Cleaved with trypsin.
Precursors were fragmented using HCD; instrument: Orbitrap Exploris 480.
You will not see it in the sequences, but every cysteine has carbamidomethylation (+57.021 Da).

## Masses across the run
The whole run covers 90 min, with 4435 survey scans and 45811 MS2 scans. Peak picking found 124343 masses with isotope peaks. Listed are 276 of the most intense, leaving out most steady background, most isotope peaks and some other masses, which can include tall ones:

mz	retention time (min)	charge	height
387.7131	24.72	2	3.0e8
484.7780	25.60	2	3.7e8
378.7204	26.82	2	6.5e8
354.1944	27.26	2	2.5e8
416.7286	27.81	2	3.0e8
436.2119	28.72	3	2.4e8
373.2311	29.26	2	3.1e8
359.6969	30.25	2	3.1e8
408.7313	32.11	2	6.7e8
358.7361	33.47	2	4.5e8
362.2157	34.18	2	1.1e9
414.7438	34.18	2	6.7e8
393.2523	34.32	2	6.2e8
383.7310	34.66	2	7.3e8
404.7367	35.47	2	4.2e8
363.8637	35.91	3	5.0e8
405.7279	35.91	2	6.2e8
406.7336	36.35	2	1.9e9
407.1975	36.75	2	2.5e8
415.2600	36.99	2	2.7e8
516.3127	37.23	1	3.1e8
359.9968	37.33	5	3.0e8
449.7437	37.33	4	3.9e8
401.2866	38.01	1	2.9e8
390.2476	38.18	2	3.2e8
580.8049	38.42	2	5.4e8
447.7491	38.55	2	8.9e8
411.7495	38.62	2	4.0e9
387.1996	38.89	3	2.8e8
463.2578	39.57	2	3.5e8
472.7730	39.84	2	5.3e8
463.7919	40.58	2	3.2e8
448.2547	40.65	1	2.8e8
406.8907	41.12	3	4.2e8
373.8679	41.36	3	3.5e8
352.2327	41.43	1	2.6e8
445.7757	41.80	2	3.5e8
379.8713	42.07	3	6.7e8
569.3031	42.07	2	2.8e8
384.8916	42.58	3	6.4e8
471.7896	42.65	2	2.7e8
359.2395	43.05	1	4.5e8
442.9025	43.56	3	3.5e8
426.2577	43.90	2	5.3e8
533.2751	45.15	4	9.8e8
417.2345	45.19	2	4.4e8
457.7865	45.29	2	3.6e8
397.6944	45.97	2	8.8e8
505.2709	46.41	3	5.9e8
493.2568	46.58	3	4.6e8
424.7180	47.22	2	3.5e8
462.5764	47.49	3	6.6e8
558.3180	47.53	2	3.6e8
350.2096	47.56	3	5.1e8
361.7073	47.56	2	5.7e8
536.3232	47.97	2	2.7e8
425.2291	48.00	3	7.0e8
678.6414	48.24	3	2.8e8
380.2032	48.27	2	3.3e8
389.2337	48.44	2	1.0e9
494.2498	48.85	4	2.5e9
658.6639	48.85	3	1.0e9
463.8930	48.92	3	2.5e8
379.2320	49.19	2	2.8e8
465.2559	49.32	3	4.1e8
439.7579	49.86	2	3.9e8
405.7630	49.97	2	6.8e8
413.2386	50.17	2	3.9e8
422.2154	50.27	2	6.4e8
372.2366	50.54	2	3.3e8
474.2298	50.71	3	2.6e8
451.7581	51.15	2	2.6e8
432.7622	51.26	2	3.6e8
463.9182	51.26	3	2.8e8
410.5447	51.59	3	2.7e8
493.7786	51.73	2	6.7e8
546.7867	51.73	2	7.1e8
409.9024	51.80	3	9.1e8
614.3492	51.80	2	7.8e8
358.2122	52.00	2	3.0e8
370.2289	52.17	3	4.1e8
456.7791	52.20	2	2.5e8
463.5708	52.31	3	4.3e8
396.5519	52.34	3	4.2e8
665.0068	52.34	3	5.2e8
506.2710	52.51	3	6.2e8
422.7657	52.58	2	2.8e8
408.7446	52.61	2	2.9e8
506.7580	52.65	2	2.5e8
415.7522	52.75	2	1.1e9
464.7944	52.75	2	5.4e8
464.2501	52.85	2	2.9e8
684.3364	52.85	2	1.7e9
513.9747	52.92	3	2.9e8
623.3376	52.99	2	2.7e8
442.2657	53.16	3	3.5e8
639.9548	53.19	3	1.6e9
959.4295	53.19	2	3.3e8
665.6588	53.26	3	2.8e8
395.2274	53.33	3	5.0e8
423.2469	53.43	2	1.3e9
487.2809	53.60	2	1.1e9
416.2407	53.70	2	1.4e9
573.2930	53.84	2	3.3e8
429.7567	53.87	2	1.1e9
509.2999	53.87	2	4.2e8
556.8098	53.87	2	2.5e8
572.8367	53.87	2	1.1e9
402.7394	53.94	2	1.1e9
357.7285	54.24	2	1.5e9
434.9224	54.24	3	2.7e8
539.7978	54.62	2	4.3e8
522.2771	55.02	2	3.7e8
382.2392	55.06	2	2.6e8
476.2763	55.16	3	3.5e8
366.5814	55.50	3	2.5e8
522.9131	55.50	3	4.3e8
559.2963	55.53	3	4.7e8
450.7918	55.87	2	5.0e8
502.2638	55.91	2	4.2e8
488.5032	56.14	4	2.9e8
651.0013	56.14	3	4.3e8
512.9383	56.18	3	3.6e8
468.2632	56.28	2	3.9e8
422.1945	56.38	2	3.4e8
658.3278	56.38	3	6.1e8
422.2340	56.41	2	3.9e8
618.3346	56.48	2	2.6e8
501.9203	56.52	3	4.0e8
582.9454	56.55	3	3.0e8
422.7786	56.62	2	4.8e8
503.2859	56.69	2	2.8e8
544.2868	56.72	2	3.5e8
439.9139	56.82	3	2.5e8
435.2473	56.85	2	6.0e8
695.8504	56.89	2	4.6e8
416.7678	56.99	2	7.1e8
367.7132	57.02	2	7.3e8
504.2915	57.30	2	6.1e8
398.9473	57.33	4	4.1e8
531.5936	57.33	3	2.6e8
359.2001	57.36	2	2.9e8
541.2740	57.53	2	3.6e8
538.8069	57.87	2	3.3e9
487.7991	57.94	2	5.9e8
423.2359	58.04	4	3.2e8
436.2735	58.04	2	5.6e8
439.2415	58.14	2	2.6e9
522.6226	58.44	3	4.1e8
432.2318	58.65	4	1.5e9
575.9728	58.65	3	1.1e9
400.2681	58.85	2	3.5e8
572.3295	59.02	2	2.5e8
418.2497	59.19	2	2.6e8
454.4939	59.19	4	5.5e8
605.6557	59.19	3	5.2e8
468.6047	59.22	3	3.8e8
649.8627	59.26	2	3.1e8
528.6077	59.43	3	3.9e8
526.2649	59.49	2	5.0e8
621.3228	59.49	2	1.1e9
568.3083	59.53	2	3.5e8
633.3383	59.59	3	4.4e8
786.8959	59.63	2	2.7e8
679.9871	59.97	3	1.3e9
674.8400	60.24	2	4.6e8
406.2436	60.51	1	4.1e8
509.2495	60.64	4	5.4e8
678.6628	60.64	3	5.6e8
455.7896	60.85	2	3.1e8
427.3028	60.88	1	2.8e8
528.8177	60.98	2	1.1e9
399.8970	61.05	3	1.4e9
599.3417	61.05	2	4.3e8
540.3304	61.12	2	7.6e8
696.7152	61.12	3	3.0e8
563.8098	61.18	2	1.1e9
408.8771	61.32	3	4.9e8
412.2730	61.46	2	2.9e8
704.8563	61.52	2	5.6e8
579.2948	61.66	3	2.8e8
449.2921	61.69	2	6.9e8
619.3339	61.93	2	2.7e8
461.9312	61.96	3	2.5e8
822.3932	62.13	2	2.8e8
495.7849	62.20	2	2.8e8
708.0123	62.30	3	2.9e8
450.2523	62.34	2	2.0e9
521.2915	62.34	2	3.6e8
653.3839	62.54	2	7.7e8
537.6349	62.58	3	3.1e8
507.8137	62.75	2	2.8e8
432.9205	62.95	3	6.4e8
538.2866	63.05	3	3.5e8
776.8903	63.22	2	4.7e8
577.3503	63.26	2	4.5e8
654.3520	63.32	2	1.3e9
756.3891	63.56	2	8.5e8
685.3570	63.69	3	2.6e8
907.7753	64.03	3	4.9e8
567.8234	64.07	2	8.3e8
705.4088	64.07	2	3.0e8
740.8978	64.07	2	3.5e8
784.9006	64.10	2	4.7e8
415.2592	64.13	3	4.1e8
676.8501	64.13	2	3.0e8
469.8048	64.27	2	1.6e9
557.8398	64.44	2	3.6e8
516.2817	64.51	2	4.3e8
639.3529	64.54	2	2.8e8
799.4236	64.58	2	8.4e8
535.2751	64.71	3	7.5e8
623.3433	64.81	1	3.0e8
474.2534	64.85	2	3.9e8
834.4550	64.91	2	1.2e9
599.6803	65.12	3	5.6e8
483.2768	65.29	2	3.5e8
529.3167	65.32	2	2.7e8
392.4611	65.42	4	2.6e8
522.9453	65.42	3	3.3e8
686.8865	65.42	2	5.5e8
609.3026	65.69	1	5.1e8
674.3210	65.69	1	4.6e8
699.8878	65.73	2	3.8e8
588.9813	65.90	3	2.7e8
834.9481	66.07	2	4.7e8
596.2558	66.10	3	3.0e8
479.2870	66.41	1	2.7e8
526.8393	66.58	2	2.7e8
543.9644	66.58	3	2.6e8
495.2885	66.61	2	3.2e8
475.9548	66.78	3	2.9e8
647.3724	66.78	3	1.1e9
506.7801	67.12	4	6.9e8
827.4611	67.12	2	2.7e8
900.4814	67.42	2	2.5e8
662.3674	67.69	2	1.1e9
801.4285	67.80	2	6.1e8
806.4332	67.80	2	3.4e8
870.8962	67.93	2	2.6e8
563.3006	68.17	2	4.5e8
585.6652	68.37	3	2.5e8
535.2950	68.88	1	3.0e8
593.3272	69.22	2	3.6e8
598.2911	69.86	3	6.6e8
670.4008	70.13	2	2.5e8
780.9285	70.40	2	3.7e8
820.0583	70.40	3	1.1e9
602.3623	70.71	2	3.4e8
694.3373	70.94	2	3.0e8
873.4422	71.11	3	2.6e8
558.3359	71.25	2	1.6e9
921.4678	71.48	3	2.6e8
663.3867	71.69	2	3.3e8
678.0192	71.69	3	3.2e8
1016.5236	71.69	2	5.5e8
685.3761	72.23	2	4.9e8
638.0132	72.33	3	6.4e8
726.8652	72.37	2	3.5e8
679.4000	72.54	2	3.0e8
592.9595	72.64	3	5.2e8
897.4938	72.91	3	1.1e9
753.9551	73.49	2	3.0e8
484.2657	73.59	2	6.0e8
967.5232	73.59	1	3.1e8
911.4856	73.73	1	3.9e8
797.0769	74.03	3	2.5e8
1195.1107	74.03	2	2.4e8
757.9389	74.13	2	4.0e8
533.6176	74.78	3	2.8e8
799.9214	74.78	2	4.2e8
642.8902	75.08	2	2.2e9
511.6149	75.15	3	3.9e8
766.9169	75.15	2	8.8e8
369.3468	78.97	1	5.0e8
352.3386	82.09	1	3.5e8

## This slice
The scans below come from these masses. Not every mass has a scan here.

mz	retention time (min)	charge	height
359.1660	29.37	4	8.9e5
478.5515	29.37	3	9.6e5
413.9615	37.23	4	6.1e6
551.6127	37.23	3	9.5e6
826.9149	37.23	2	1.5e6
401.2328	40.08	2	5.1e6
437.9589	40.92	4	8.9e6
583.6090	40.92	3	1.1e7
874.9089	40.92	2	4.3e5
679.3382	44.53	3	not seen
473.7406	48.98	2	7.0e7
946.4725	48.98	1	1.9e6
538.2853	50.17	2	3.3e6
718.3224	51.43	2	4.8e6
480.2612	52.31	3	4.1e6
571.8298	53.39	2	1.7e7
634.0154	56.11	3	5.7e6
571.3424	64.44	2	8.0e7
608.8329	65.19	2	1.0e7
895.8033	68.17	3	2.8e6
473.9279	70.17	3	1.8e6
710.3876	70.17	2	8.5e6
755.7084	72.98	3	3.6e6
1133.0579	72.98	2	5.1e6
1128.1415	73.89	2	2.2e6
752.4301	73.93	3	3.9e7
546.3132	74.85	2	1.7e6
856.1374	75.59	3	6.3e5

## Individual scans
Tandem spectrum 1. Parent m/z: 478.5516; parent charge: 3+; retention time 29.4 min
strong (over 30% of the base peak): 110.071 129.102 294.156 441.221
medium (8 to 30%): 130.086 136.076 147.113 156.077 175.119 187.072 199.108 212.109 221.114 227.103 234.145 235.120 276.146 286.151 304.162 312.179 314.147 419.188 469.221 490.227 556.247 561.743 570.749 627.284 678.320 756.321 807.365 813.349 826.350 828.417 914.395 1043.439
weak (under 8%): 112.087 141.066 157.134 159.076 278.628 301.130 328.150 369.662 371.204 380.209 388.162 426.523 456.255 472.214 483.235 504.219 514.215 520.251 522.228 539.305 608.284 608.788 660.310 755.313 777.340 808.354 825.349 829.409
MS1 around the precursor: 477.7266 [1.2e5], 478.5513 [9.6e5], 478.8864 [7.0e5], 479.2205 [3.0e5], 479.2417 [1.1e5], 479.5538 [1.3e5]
Fragment matches:
ion	m/z
y1 +H	156.077
y2 +R	312.179
y3 +E	441.221
y3(2+)	221.114
y4 +D	556.247
y4(2+)	278.628
y5 +A	627.284
y5(2+)	314.147
y6 +E	756.321
y7 +G	813.349
y8 +T	914.395
y9 +E	1043.439
y9(2+)	522.228
y10(2+) +P	570.749
y11(3+) +H	426.523
b3 +GVH	294.156
b5 +PE	520.251
b7 +TG	678.320
b8 +E	807.365
b11(2+) +ADE	561.743
y3-H2O(2+)	212.109
y6-H2O(2+)	369.662
b3-H2O	276.146
b7-H2O	660.310
a2	129.102
int TG-H2O	141.066
int TG	159.076
int GE	187.072
int PE-CO	199.108
int PE	227.103
int HP	235.120
int ER	286.151
int PET	328.150
int ADER	472.214
int PETGE	514.215
imm. H	110.071
imm. R-NH3	112.087
Possible identities:
  GVHPETGEADERH - confident, 99%

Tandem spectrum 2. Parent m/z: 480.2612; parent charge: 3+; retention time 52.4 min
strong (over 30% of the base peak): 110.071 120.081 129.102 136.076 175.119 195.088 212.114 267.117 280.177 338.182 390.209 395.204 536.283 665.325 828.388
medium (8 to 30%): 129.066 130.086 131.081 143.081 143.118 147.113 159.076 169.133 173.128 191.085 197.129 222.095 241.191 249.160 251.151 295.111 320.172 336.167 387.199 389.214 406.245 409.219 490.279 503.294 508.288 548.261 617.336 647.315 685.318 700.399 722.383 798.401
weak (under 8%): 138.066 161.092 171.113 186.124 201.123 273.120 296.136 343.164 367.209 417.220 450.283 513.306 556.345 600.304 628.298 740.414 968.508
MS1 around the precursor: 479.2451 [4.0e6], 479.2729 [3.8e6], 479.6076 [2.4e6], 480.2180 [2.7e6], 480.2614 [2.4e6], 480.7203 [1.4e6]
Fragment matches:
ion	m/z
y1 +R	175.119
y3 +PD	387.199
y6 +TVI	700.399
y2-NH3	273.120
a2	249.160
imm. H	110.071
imm. Y	136.076
Possible identities:
  LYPVEHTVIPDR - fairly confident, 90%
Another precursor seems to contribute: MYEFVDR, 2+, precursor 480.22. Ions: b2 295.111, y3 389.214, y4 536.283, y5 665.325, y6 828.388

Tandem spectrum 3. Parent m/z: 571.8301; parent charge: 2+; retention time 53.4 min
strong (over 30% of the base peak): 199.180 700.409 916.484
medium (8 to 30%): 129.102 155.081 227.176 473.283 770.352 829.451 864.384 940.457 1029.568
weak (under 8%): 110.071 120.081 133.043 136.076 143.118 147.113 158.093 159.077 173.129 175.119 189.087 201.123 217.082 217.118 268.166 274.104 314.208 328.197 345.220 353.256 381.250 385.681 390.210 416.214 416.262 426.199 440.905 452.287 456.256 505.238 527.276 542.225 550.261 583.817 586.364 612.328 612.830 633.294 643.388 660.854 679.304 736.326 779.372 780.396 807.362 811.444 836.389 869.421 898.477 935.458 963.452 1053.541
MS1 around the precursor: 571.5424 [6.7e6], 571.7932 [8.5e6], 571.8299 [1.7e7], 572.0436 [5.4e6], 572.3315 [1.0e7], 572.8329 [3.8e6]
Fragment matches:
ion	m/z
y1 +R	175.119
y3 +GL	345.220
y4 +A	416.262
y5 +G	473.283
y6 +I	586.364
y7 +G	643.388
y8 +G	700.409
y9 +E	829.451
y10 +S	916.484
y11 +I	1029.568
b2 +II	227.176
b3 +S	314.208
y1-NH3	158.093
y3-NH3	328.197
y5-NH3	456.256
y9-H2O	811.444
y10-H2O	898.477
a2	199.180
int IS-CO	173.129
int SE-CO	189.087
int IS	201.123
int SE	217.082
int SEG	274.104
Possible identities:
  IISEGGIGAGLR - confident, 99%
Another precursor seems to contribute: RTYEEGAGVPGLIAVHQDASGR, 4+, precursor 571.54. Ions: y4 390.210, y5 505.238, b4 550.261, y6 633.294, b5 679.304, b6 736.326, y7 770.352, b7 807.362, b8 864.384, y8 869.421, y9 940.457, b9 963.452, y10 1053.541

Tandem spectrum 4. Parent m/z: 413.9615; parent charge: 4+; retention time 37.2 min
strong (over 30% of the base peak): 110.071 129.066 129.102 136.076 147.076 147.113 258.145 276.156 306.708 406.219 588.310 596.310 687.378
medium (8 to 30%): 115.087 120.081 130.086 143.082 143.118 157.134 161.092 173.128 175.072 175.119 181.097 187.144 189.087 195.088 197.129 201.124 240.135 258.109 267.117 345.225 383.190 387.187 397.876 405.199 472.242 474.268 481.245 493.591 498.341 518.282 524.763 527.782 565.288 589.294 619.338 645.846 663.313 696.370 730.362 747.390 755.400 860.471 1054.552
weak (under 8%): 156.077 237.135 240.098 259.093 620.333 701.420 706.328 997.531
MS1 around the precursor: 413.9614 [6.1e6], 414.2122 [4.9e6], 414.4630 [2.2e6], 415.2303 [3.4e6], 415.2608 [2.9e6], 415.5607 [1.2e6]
Fragment matches:
ion	m/z
y1 +K	147.113
y2 +E	276.156
y3 +E	405.199
y4 +I	518.282
y6 +QT	747.390
y7 +L	860.471
y8 +H	997.531
y9 +G	1054.552
y9(2+)	527.782
y10(2+) +H	596.310
y10(3+)	397.876
y11(2+) +V	645.846
y12(2+) +T	696.370
y13(3+) +S	493.591
b2 +SS	175.072
y1-H2O	129.102
y1-NH3	130.086
y2-H2O	258.145
y3-H2O	387.187
y6-NH3	730.362
a2	147.076
int ST-CO	161.092
int TV-CO	173.128
int ST	189.087
int HG	195.088
int TV	201.124
int VH	237.135
int EE	259.093
int QTIE	472.242
imm. H	110.071
Possible identities:
  SSSTVHGHLQTIEEK - confident, 99%

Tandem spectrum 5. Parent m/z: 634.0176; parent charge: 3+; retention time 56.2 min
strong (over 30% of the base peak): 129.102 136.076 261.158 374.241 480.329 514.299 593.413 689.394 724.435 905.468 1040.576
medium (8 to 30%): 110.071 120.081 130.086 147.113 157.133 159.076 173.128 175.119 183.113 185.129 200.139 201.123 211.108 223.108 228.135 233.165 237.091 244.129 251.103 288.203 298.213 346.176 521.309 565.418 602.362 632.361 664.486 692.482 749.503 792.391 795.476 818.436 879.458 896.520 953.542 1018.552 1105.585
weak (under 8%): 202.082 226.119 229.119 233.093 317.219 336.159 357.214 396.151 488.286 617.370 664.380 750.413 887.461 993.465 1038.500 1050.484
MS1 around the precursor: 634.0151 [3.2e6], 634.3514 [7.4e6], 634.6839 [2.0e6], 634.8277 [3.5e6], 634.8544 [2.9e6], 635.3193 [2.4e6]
Fragment matches:
ion	m/z
y1 +K	147.113
y3 +AV	317.219
y6 +TDV	632.361
y7 +C	792.391
y9 +SN	993.465
y10 +G	1050.484
b4	480.329
b5 +I	593.413
b6 +V	692.482
b7 +G	749.503
y1-H2O	129.102
y1-NH3	130.086
b3-H2O(2+)	175.119
b5-H2O(2+)	288.203
a5	565.418
a6	664.486
Possible identities:
  RIPIIVGTGSNCTDVAVK - confident, 98%
Another precursor seems to contribute: YSISESGGLSLR, 2+, precursor 634.83. Ions: b2 251.103, y6 602.362, y7 689.394, y8 818.436, y9 905.468, y10 1018.552, y11 1105.585

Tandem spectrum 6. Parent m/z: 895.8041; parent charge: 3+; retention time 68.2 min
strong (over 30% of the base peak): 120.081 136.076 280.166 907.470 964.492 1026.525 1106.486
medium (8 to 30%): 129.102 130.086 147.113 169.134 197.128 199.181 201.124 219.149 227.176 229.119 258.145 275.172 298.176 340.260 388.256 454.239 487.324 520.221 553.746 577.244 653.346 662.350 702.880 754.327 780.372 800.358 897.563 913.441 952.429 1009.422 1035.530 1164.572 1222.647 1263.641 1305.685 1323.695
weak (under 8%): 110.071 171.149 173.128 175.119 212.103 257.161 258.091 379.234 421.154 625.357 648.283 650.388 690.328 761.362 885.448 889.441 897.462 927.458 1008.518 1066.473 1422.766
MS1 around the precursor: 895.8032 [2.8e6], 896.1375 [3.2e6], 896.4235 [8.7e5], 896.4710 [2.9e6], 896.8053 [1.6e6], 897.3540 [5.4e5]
Fragment matches:
ion	m/z
y1 +K	147.113
y2 +Q	275.172
y3 +I	388.256
y4 +V	487.324
y5 +Y	650.388
y7 +PC	907.470
y7(2+)	454.239
y8 +G	964.492
y9 +A	1035.530
y10 +E	1164.572
y11 +V	1263.641
b7	800.358
b8 +L	913.441
b9 +I	1026.525
b11 +PV	1222.647
b12 +T	1323.695
b12(2+)	662.350
b13 +V	1422.766
y1-H2O	129.102
y1-NH3	130.086
y2-H2O	257.161
y2-NH3	258.145
b9-H2O	1008.518
b12-H2O	1305.685
b12-H2O(2+)	653.346
b13-H2O(2+)	702.880
a2	219.149
a8	885.448
int PV-CO	169.134
int VT-CO	173.128
int PV	197.128
int LI-CO	199.181
int VT	201.124
int LI	227.176
int VE	229.119
int PC	258.091
int PVT-H2O	280.166
int PVT	298.176
int PCY	421.154
int PCYV	520.221
int PVTVVE	625.357
int PCYVIQ	761.362
imm. H	110.071
imm. F	120.081
imm. Y	136.076
Possible identities:
  VFTEEGHLIPVTVVEAGPCYVIQK - confident, 98%

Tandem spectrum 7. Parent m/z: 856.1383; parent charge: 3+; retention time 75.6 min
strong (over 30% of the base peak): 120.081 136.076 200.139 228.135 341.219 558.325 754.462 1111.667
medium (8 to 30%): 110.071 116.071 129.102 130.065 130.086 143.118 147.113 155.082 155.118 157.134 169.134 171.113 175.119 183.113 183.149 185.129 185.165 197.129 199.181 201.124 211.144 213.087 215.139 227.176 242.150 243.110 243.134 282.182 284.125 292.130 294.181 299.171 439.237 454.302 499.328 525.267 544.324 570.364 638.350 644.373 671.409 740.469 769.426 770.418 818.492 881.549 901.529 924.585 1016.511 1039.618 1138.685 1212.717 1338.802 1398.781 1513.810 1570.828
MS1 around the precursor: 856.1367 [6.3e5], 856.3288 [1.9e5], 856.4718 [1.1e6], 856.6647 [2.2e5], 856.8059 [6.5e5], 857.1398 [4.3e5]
Fragment matches:
ion	m/z
y1 +K	147.113
y2 +F	294.181
y4 +HI	544.324
y6 +PI	754.462
y7 +F	901.529
y9 +PI	1111.667
y10 +T	1212.717
y12 +GE	1398.781
y13 +N[Deamidated]	1513.810
y14 +G	1570.828
b2 +NL	228.135
b3 +L	341.219
b4 +L	454.302
y1-H2O	129.102
y1-NH3	130.086
a2	200.139
int GL-CO	143.118
int LA-CO	157.134
int GL	171.113
int PI-CO	183.149
int LA	185.129
int LL-CO	199.181
int PI	211.144
int LL	227.176
int AGL	242.150
int AGLG	299.171
imm. H	110.071
imm. F	120.081
Possible identities:
  NLLLATEAGLGN[Deamidated]GETPIFPIHIFK - confident, 98%

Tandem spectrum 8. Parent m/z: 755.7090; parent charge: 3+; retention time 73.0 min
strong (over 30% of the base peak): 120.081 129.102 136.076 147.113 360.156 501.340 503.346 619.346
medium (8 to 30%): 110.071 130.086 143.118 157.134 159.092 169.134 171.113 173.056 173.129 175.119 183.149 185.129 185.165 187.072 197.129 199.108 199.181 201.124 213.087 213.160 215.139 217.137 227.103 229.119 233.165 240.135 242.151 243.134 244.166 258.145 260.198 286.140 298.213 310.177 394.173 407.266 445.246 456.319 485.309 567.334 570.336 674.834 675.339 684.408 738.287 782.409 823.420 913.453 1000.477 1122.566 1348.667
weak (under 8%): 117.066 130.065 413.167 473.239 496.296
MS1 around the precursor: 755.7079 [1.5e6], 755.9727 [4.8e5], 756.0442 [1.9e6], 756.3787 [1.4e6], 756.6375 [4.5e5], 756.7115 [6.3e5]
Fragment matches:
ion	m/z
y1 +K	147.113
y2 +P	244.166
y7	823.420
y10 +GEI	1122.566
y12 +PE	1348.667
y12(2+)	674.834
y1-H2O	129.102
y1-NH3	130.086
int TSP	286.140
int PEGE	413.167
imm. F	120.081
imm. Y	136.076
imm. W	159.092
y12(2+) 13C	675.339
Possible identities:
  ENQWVFLPEGEIDIYTSPK - fairly confident, 90%

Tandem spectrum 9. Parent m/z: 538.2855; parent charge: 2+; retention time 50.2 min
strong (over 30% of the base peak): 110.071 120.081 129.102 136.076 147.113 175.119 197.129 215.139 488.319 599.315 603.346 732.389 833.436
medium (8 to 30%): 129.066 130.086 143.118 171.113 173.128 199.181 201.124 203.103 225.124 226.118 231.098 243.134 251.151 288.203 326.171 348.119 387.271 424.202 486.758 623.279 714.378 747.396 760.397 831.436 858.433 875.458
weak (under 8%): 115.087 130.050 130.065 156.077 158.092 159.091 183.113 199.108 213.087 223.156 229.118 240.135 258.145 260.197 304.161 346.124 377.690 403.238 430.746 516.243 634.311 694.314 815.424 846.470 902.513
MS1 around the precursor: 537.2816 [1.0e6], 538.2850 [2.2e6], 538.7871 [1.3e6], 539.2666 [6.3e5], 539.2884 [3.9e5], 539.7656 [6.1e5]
Fragment matches:
ion	m/z
y1 +R	175.119
y2 +L	288.203
y3 +V	387.271
y4 +T	488.319
y5 +D	603.346
y6 +E	732.389
y7 +T	833.436
b2 +EI	243.134
y1-NH3	158.092
y6-H2O	714.378
y7-H2O	815.424
b2-H2O	225.124
b3-H2O	326.171
a2	215.139
int TED	346.124
Possible identities:
  EITEDTVLR - confident, 99%

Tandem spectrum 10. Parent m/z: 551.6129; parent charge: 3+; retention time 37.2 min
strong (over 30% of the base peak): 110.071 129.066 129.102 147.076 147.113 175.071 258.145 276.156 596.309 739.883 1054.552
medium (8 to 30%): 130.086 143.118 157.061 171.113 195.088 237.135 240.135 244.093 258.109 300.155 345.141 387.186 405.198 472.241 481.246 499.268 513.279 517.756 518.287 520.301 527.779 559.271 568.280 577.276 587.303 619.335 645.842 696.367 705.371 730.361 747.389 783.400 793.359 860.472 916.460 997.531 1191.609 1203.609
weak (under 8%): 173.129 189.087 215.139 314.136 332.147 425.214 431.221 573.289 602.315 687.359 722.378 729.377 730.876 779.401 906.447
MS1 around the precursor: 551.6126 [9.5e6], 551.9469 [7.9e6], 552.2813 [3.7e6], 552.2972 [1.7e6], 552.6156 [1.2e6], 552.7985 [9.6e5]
The same neutral mass as scan 4, at another charge and at about the same time. Recurring here: scan 4's y6, y7, y8, y9, y9(2+), y10(2+), y11(2+) and y12(2+).
Fragment matches:
ion	m/z
y1 +K	147.113
y2 +E	276.156
y3 +E	405.198
y4 +I	518.287
y5 +T	619.335
y6 +Q	747.389
y7 +L	860.472
y8 +H	997.531
y8(2+)	499.268
y9 +G	1054.552
y9(2+)	527.779
y10 +H	1191.609
y10(2+)	596.309
y11(2+) +V	645.842
y12(2+) +T	696.367
y13(2+) +S	739.883
y14(2+) +S	783.400
b2 +SS	175.071
b8	793.359
b9 +L	906.447
b10(2+) +Q	517.756
b11(2+) +T	568.280
y1-H2O	129.102
y1-NH3	130.086
y2-H2O	258.145
y3-H2O	387.186
y6-H2O	729.377
y6-NH3	730.361
y10-H2O(2+)	587.303
y12-H2O(2+)	687.359
y13-H2O(2+)	730.876
b2-H2O	157.061
b3-H2O	244.093
b4-H2O	345.141
b11-H2O(2+)	559.271
a2	147.076
int ST	189.087
int HG	195.088
int TI	215.139
int VH	237.135
int HGH	332.147
int STVH	425.214
int QTIE	472.241
imm. H	110.071
Possible identities:
  SSSTVHGHLQTIEEK - confident, 99%

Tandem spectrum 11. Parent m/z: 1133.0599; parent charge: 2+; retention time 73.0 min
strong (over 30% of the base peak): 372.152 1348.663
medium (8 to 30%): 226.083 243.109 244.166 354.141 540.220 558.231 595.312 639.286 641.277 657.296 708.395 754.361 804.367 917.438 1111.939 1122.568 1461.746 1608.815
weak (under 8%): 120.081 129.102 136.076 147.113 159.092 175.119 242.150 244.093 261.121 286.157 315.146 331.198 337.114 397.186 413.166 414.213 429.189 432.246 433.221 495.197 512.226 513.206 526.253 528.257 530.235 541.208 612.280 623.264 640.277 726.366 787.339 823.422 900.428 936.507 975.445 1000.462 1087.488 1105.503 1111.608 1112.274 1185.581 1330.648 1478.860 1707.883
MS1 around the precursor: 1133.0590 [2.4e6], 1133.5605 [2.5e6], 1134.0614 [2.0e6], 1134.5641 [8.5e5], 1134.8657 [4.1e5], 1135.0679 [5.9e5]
The same neutral mass as scan 8, at another charge and at about the same time. Recurring here: scan 8's y1, y2, y7, y10 and y12.
Fragment matches:
ion	m/z
y1 +K	147.113
y2 +P	244.166
y3 +S	331.198
y4 +T	432.246
y5 +Y	595.312
y6 +I	708.395
y7 +D	823.422
y8 +I	936.507
y10 +GE	1122.568
y12 +PE	1348.663
y13 +L	1461.746
y14 +F	1608.815
y15 +V	1707.883
b2 +EN	244.093
b3 +Q	372.152
b4 +W	558.231
b5 +V	657.296
b6 +F	804.367
y1-H2O	129.102
y12-H2O	1330.648
b2-H2O	226.083
b3-H2O	354.141
b4-H2O	540.220
b4-NH3	541.208
b5-H2O	639.286
b5-NH3	640.277
b6-NH3	787.339
b7-NH3	900.428
a4	530.235
int NQ	243.109
int WV	286.157
int QW	315.146
int PEGE	413.166
int QWV	414.213
int NQW	429.189
int WVF	433.221
int PEGEI	526.253
int NQWV	528.257
int PEGEID	641.277
imm. F	120.081
imm. Y	136.076
imm. W	159.092
Possible identities:
  ENQWVFLPEGEIDIYTSPK - confident, 99%

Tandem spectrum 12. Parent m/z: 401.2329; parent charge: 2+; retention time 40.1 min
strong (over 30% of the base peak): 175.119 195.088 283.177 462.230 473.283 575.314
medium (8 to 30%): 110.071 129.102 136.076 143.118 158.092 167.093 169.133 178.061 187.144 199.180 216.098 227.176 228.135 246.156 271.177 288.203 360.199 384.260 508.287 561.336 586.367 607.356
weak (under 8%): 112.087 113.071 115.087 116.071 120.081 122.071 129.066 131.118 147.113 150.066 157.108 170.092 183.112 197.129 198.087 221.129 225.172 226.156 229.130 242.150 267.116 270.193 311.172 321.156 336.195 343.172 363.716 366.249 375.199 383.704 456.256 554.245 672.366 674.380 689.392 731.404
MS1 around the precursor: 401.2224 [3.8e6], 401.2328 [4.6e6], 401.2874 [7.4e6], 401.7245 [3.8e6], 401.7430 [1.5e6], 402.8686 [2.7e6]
Fragment matches:
ion	m/z
y1 +R	175.119
y2 +A	246.156
y3 +N	360.199
y4 +I	473.283
y5 +I	586.367
b3 +GGT	216.098
y1-H2O	157.108
y1-NH3	158.092
y2-NH3	229.130
y3-NH3	343.172
y4-NH3	456.256
y7-H2O(2+)	363.716
b3-H2O	198.087
b4-H2O	311.172
imm. R-NH3	112.087
Possible identities:
  GGTIINAR - fairly confident, 90%

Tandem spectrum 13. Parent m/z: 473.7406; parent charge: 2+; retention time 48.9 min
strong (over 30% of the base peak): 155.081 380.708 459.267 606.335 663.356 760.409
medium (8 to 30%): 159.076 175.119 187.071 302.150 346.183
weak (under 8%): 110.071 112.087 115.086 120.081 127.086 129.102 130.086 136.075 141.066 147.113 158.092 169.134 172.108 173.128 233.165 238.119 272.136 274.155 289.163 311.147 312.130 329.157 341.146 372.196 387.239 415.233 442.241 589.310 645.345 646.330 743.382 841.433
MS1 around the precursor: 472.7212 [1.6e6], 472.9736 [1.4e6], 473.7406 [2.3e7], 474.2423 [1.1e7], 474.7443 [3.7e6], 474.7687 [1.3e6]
Fragment matches:
ion	m/z
y1 +R	175.119
y2 +N	289.163
y3 +G	346.183
y4 +I	459.267
y5 +F	606.335
y6 +G	663.356
y7 +P	760.409
y7(2+)	380.708
b2 +DA	187.071
b4 +PG	341.146
y1-NH3	158.092
y2-NH3	272.136
y3-NH3	329.157
y4-NH3	442.241
y5-NH3	589.310
y6-NH3	646.330
y7-NH3	743.382
y7-NH3(2+)	372.196
a2	159.076
int PG-CO	127.086
int PG	155.081
int PGF	302.150
int PGFI	415.233
imm. R-NH3	112.087
imm. F	120.081
Possible identities:
  DAPGFIGNR - confident, 99%

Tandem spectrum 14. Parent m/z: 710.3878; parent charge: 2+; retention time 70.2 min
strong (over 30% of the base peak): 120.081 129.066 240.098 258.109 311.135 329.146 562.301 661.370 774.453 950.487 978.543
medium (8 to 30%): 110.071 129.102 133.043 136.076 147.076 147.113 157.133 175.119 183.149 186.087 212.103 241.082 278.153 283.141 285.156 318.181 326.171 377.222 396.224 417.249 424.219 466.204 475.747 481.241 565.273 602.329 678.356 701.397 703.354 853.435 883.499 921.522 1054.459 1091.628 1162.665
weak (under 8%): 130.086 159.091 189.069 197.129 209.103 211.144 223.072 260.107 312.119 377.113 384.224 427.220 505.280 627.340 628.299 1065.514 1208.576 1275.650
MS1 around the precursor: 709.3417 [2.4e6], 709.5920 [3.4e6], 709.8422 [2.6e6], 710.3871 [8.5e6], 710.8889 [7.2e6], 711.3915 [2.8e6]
Fragment matches:
ion	m/z
y1 +K	147.113
y2 +M	278.153
y3 +V	377.222
y4 +Q	505.280
y5 +G	562.301
y6 +V	661.370
y7 +L	774.453
y8 +F	921.522
y9 +G	978.543
y10 +I	1091.628
y11 +A	1162.665
b2 +EQ	258.109
b3 +A	329.146
y1-H2O	129.102
y1-NH3	130.086
b2-H2O	240.098
b2-NH3	241.082
b3-H2O	311.135
b3-NH3	312.119
b4-H2O	424.219
b5-H2O	481.241
int GQ	186.087
int VGQ	285.156
int IGF	318.181
int VGQV	384.224
int GFLV	417.249
imm. F	120.081
Possible identities:
  EQAIGFLVGQVMK - confident, 99%
Another precursor seems to contribute: HAGAEVICTDVGMAFPLDPPELMAHR, 4+, precursor 709.34. Ions: y1 175.119, b2 209.103, b5 466.204, b6 565.273, y5 627.340, b7 678.356, y7 853.435, y8 950.487, b10 1054.459, y9 1065.514, y11 1275.650

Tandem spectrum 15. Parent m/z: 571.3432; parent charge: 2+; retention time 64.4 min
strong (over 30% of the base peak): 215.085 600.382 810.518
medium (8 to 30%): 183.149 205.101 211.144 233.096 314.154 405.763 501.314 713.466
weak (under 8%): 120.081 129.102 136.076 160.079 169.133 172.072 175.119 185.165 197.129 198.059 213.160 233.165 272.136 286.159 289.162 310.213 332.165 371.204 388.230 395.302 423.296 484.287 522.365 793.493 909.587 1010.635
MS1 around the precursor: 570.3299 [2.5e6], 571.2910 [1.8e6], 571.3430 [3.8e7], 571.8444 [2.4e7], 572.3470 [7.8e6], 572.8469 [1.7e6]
Fragment matches:
ion	m/z
y1 +R	175.119
y2 +N	289.162
y3 +V	388.230
y4 +L	501.314
y5 +V	600.382
y6 +I	713.466
y7 +P	810.518
y7(2+)	405.763
y8 +V	909.587
y9 +T	1010.635
b2 +MT	233.096
b3 +V	332.165
y2-NH3	272.136
y3-NH3	371.204
y4-NH3	484.287
y7-NH3	793.493
b2-H2O	215.085
b3-H2O	314.154
a2	205.101
int VP-CO	169.133
int PI-CO	183.149
int IV-CO	185.165
int VP	197.129
int PI	211.144
int IV	213.160
int VPI	310.213
int PIVL	423.296
int PIVLV	522.365
Possible identities:
  MTVPIVLVNR - confident, 99%

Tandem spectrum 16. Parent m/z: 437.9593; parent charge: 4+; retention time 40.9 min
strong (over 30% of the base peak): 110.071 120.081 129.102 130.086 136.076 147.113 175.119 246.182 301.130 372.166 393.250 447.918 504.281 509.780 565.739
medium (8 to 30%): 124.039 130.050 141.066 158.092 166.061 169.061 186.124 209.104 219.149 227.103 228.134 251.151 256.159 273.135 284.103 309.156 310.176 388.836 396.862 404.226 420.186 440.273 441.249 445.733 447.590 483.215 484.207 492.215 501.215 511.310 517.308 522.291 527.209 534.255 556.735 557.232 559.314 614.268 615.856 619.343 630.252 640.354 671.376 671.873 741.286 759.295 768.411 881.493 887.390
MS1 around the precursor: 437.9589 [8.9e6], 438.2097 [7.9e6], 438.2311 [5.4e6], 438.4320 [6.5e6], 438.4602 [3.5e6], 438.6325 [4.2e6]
Fragment matches:
ion	m/z
y1 +K	147.113
y2 +V	246.182
y3 +F	393.250
y4 +E	522.291
y5 +P	619.343
y5(2+)	310.176
b2 +YH	301.130
b3 +A	372.166
b4 +E	501.215
b5 +E	630.252
b6 +E	759.295
b7 +K	887.390
b9(2+) +NE	565.739
b10(2+) +P	614.268
y1-H2O	129.102
y1-NH3	130.086
y4-H2O	504.281
b6-H2O	741.286
b8-H2O(2+)	492.215
b9-H2O(2+)	556.735
b9-NH3(2+)	557.232
a2	273.135
int HA	209.104
int EP	227.103
imm. H	110.071
imm. F	120.081
imm. Y	136.076
Possible identities:
  YHAEEEKNEPEFVK - confident, 99%
Another precursor seems to contribute: NAEGKDDVQLVHIQEAHRK, 5+, precursor 438.23. Ions: y3 440.273, y4 511.310, y5 640.354, y6 768.411, y7 881.493

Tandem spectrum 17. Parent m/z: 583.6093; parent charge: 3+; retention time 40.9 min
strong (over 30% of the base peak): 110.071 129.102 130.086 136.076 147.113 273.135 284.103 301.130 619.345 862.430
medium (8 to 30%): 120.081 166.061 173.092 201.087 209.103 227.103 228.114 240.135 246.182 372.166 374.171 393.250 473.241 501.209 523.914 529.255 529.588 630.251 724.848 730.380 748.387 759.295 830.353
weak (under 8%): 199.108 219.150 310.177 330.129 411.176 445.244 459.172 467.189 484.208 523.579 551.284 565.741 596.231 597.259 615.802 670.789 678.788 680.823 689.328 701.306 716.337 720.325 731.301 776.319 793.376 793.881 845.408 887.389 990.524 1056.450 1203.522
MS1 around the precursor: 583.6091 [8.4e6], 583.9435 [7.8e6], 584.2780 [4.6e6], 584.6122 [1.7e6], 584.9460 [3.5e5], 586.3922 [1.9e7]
Same neutral mass as scan 16, in a different charge state and at about the same time. Recurring here: scan 16's b6, b7, b9(2+), y1, y2, y3, y5 and y5(2+).
Fragment matches:
ion	m/z
y1 +K	147.113
y2 +V	246.182
y3 +F	393.250
y5 +PE	619.345
y5(2+)	310.177
y6 +E	748.387
y7 +N	862.430
y8 +K	990.524
y11(2+) +EEE	689.328
y12(2+) +A	724.848
y13(2+) +H	793.376
y13(3+)	529.255
b2 +YH	301.130
b3 +A	372.166
b4 +E	501.209
b5 +E	630.251
b6 +E	759.295
b7 +K	887.389
b9(2+) +NE	565.741
b11(2+) +PE	678.788
y1-H2O	129.102
y1-NH3	130.086
y6-H2O	730.380
y7-NH3	845.408
y9-H2O(2+)	551.284
y10-H2O(2+)	615.802
y11-NH3(2+)	680.823
y12-NH3(2+)	716.337
a2	273.135
a6	731.301
int AE-CO	173.092
int EP-CO	199.108
int AE	201.087
int HA	209.103
int EP	227.103
int AEE	330.129
int PEF	374.171
int AEEE	459.172
int HAEE	467.189
int PEFV	473.241
imm. H	110.071
imm. F	120.081
imm. Y	136.076
y13(3+) 13C	529.588
y13(2+) 13C	793.881
Possible identities:
  YHAEEEKNEPEFVK - confident, 99%

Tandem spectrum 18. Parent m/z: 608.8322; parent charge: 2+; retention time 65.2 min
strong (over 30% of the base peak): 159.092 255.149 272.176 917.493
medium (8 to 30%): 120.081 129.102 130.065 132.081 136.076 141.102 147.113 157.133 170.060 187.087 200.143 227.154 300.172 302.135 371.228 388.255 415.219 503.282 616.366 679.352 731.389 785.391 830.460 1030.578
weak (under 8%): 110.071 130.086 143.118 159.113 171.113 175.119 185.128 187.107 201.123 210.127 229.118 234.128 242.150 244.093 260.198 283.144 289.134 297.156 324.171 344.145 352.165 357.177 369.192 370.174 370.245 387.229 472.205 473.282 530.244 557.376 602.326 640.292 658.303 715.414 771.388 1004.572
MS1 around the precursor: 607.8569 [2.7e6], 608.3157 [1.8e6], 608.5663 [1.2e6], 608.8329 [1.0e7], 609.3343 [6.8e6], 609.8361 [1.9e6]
Fragment matches:
ion	m/z
y1 +K	147.113
y2 +L	260.198
y3 +Q	388.255
y4 +D	503.282
y5 +I	616.366
y6 +D	731.389
y7 +V	830.460
y8 +S	917.493
y9 +I	1030.578
b2 +WI	300.172
y1-H2O	129.102
y1-NH3	130.086
y3-H2O	370.245
y3-NH3	371.228
b3-H2O	369.192
a2	272.176
int SV-CO	159.113
int SV	187.107
int IS	201.123
int DI	229.118
int QL	242.150
int DQ	244.093
int SVD	302.135
int DID	344.145
int IDQ	357.177
int ISVD	415.219
int DIDQ	472.205
imm. W	159.092
Possible identities:
  WISVDIDQLK - confident, 99%

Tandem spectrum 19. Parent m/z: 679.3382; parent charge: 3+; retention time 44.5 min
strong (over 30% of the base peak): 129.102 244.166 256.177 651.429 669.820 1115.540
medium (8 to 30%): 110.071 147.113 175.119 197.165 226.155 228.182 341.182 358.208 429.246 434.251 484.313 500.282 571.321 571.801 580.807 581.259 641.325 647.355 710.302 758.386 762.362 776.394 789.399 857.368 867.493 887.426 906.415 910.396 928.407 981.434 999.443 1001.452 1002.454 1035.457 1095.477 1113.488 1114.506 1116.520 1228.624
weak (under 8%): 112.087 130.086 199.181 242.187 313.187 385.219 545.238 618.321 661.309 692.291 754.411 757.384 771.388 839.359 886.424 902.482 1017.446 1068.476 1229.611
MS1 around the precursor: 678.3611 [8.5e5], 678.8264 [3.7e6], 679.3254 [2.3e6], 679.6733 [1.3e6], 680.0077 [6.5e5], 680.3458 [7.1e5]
Fragment matches:
ion	m/z
y1 +K	147.113
y7	762.362
y9 +GS	906.415
y10 +E	1035.457
b7	789.399
b8 +I	902.482
y1-H2O	129.102
y1-NH3	130.086
y2-H2O	242.187
y10-H2O	1017.446
y11-H2O	1116.520
y12-H2O	1229.611
b7-H2O	771.388
Possible identities:
  VTKEETTIVEGSGSQDDIK - fairly confident, 90%

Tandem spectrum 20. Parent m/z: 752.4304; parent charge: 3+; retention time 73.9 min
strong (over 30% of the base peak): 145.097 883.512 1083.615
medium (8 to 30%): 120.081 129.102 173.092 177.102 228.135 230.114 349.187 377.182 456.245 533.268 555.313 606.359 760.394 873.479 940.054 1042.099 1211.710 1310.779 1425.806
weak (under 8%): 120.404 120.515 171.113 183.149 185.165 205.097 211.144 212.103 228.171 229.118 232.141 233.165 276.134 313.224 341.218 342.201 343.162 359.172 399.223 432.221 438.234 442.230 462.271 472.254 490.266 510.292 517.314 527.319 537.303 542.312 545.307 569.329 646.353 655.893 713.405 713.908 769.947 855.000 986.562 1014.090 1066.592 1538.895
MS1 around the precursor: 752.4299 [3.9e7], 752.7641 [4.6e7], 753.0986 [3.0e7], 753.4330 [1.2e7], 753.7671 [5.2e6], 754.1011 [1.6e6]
Fragment matches:
ion	m/z
y2 +GR	232.141
y4 +AE	432.221
y5 +T	533.268
y6 +I	646.353
y7 +N	760.394
y8 +L	873.479
y9 +I	986.562
y10 +P	1083.615
y10(2+)	542.312
y11 +K	1211.710
y11(2+)	606.359
y12 +V	1310.779
y12(2+)	655.893
y13 +D	1425.806
y13(2+)	713.405
y14 +L	1538.895
y14(2+)	769.947
y16(2+) +GL	855.000
y17(2+) +G	883.512
y18(2+) +I	940.054
y20(2+) +GF	1042.099
b2 +TA	173.092
b3 +G	230.114
b4 +F	377.182
b5 +I	490.266
y10-NH3	1066.592
b3-H2O	212.103
b4-H2O	359.172
b5-H2O	472.254
a2	145.097
a4	349.187
a5	462.271
int IG	171.113
int GF-CO	177.102
int PI-CO	183.149
int GF	205.097
int PI	211.144
int LN	228.135
int VK	228.171
int LD	229.118
int AGF	276.134
int ILN	341.218
int LLD	342.201
int GLLD	399.223
imm. F	120.081
y13(2+) 13C	713.908
Possible identities:
  TAGFIGGLLDVKPILNITAEGR - confident, 99%

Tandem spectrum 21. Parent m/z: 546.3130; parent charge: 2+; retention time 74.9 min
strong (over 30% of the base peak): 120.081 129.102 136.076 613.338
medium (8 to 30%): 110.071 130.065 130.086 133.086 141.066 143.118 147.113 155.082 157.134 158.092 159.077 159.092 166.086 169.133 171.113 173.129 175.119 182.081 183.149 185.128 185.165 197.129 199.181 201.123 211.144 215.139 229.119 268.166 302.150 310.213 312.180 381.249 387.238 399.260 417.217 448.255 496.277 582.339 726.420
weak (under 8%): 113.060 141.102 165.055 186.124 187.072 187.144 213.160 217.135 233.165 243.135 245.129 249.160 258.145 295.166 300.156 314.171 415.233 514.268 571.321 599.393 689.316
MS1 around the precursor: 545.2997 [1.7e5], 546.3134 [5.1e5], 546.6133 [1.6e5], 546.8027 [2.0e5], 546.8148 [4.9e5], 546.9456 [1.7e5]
Fragment matches:
ion	m/z
y1 +Y	182.081
y2 +I	295.166
b4	417.217
b5 +P	514.268
b6 +V	613.338
b7 +I	726.420
imm. Y	136.076
Possible identities:
  VM[Oxidation]GLPVIAIY - fairly confident, 85%
  anything else - doubtful, 15%

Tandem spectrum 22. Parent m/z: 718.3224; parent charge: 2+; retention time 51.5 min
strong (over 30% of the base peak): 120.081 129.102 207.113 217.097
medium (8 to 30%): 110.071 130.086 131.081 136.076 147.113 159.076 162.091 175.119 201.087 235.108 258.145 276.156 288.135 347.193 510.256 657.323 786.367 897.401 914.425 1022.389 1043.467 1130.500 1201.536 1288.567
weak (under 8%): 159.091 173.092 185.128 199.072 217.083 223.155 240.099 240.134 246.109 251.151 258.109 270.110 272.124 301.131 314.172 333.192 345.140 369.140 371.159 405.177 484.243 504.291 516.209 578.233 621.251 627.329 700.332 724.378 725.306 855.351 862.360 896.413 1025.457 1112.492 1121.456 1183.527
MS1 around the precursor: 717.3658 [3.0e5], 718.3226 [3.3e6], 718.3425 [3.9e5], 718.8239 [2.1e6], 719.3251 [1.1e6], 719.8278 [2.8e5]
Fragment matches:
ion	m/z
y1 +K	147.113
y2 +E	276.156
y3 +A	347.193
y4 +Y	510.256
y5 +F	657.323
y6 +E	786.367
y7 +Q	914.425
y8 +E	1043.467
y9 +S	1130.500
y10 +A	1201.536
y11 +S	1288.567
b2 +FS	235.108
y1-H2O	129.102
y1-NH3	130.086
y2-H2O	258.145
y7-H2O	896.413
y7-NH3	897.401
y8-H2O	1025.457
y9-H2O	1112.492
y10-H2O	1183.527
b2-H2O	217.097
b3-H2O	288.135
a2	207.113
int SA-CO	131.081
int SA	159.076
int AE-CO	173.092
int SE-H2O	199.072
int AE	201.087
int SE	217.083
int EQ-H2O	240.099
int SAS	246.109
int EQ	258.109
int SEQ	345.140
int QEF	405.177
imm. F	120.081
imm. Y	136.076
Possible identities:
  FSASEQEFYAEK - confident, 99%

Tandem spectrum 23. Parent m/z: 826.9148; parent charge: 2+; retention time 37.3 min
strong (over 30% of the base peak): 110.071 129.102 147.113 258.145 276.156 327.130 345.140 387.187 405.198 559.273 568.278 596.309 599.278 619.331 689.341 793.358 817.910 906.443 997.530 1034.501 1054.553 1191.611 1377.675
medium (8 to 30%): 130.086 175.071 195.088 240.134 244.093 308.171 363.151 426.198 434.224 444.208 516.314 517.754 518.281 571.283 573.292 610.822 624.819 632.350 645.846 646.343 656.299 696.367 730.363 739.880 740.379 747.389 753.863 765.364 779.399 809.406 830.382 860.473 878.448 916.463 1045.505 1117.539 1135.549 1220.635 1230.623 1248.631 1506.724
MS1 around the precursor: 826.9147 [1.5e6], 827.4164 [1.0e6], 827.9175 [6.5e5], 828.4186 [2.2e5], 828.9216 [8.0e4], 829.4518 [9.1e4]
Same neutral mass as scan 10, at another charge and at about the same time. The peaks in common include that scan's y7, y8, y9, y10, y10(2+), y11(2+), y12(2+) and y13(2+).
Fragment matches:
ion	m/z
y1 +K	147.113
y2 +E	276.156
y3 +E	405.198
y4 +I	518.281
y5 +T	619.331
y6 +Q	747.389
y7 +L	860.473
y8 +H	997.530
y9 +G	1054.553
y10 +H	1191.611
y10(2+)	596.309
y11(2+) +V	645.846
y12(2+) +T	696.367
y13(2+) +S	739.880
b2 +SS	175.071
b4 +ST	363.151
b6 +VH	599.278
b7 +G	656.299
b8 +H	793.358
b9 +L	906.443
b10 +Q	1034.501
b10(2+)	517.754
b11 +T	1135.549
b11(2+)	568.278
b12 +I	1248.631
b12(2+)	624.819
b13 +E	1377.675
b13(2+)	689.341
b14 +E	1506.724
b14(2+)	753.863
y1-H2O	129.102
y1-NH3	130.086
y2-H2O	258.145
y3-H2O	387.187
y6-NH3	730.363
b3-H2O	244.093
b4-H2O	345.140
b5-H2O	444.208
b11-H2O	1117.539
b11-H2O(2+)	559.273
b12-H2O	1230.623
a6	571.283
a8	765.364
a9	878.448
a12	1220.635
p-H2O(2+)	817.910
int HG	195.088
int GHL	308.171
imm. H	110.071
y11(2+) 13C	646.343
y13(2+) 13C	740.379
Possible identities:
  SSSTVHGHLQTIEEK - confident, 99%

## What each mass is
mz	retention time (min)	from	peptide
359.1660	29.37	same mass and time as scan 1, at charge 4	GVHPETGEADERH
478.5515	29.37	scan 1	GVHPETGEADERH
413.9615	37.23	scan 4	SSSTVHGHLQTIEEK
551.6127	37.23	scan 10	SSSTVHGHLQTIEEK
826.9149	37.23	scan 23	SSSTVHGHLQTIEEK
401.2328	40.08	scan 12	GGTIINAR
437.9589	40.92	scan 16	YHAEEEKNEPEFVK
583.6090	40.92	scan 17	YHAEEEKNEPEFVK
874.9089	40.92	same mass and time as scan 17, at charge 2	YHAEEEKNEPEFVK
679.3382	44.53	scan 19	VTKEETTIVEGSGSQDDIK
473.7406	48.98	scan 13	DAPGFIGNR
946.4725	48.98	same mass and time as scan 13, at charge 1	DAPGFIGNR
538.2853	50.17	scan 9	EITEDTVLR
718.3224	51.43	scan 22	FSASEQEFYAEK
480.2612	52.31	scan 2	LYPVEHTVIPDR
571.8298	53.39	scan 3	IISEGGIGAGLR
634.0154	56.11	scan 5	RIPIIVGTGSNCTDVAVK
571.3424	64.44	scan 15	MTVPIVLVNR
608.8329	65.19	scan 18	WISVDIDQLK
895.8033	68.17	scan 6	VFTEEGHLIPVTVVEAGPCYVIQK
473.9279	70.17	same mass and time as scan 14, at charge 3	EQAIGFLVGQVMK
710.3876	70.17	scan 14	EQAIGFLVGQVMK
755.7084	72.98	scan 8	ENQWVFLPEGEIDIYTSPK
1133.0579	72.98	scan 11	ENQWVFLPEGEIDIYTSPK
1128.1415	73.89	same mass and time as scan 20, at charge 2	TAGFIGGLLDVKPILNITAEGR
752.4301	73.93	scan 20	TAGFIGGLLDVKPILNITAEGR
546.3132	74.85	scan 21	VM[Oxidation]GLPVIAIY
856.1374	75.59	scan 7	NLLLATEAGLGN[Deamidated]GETPIFPIHIFK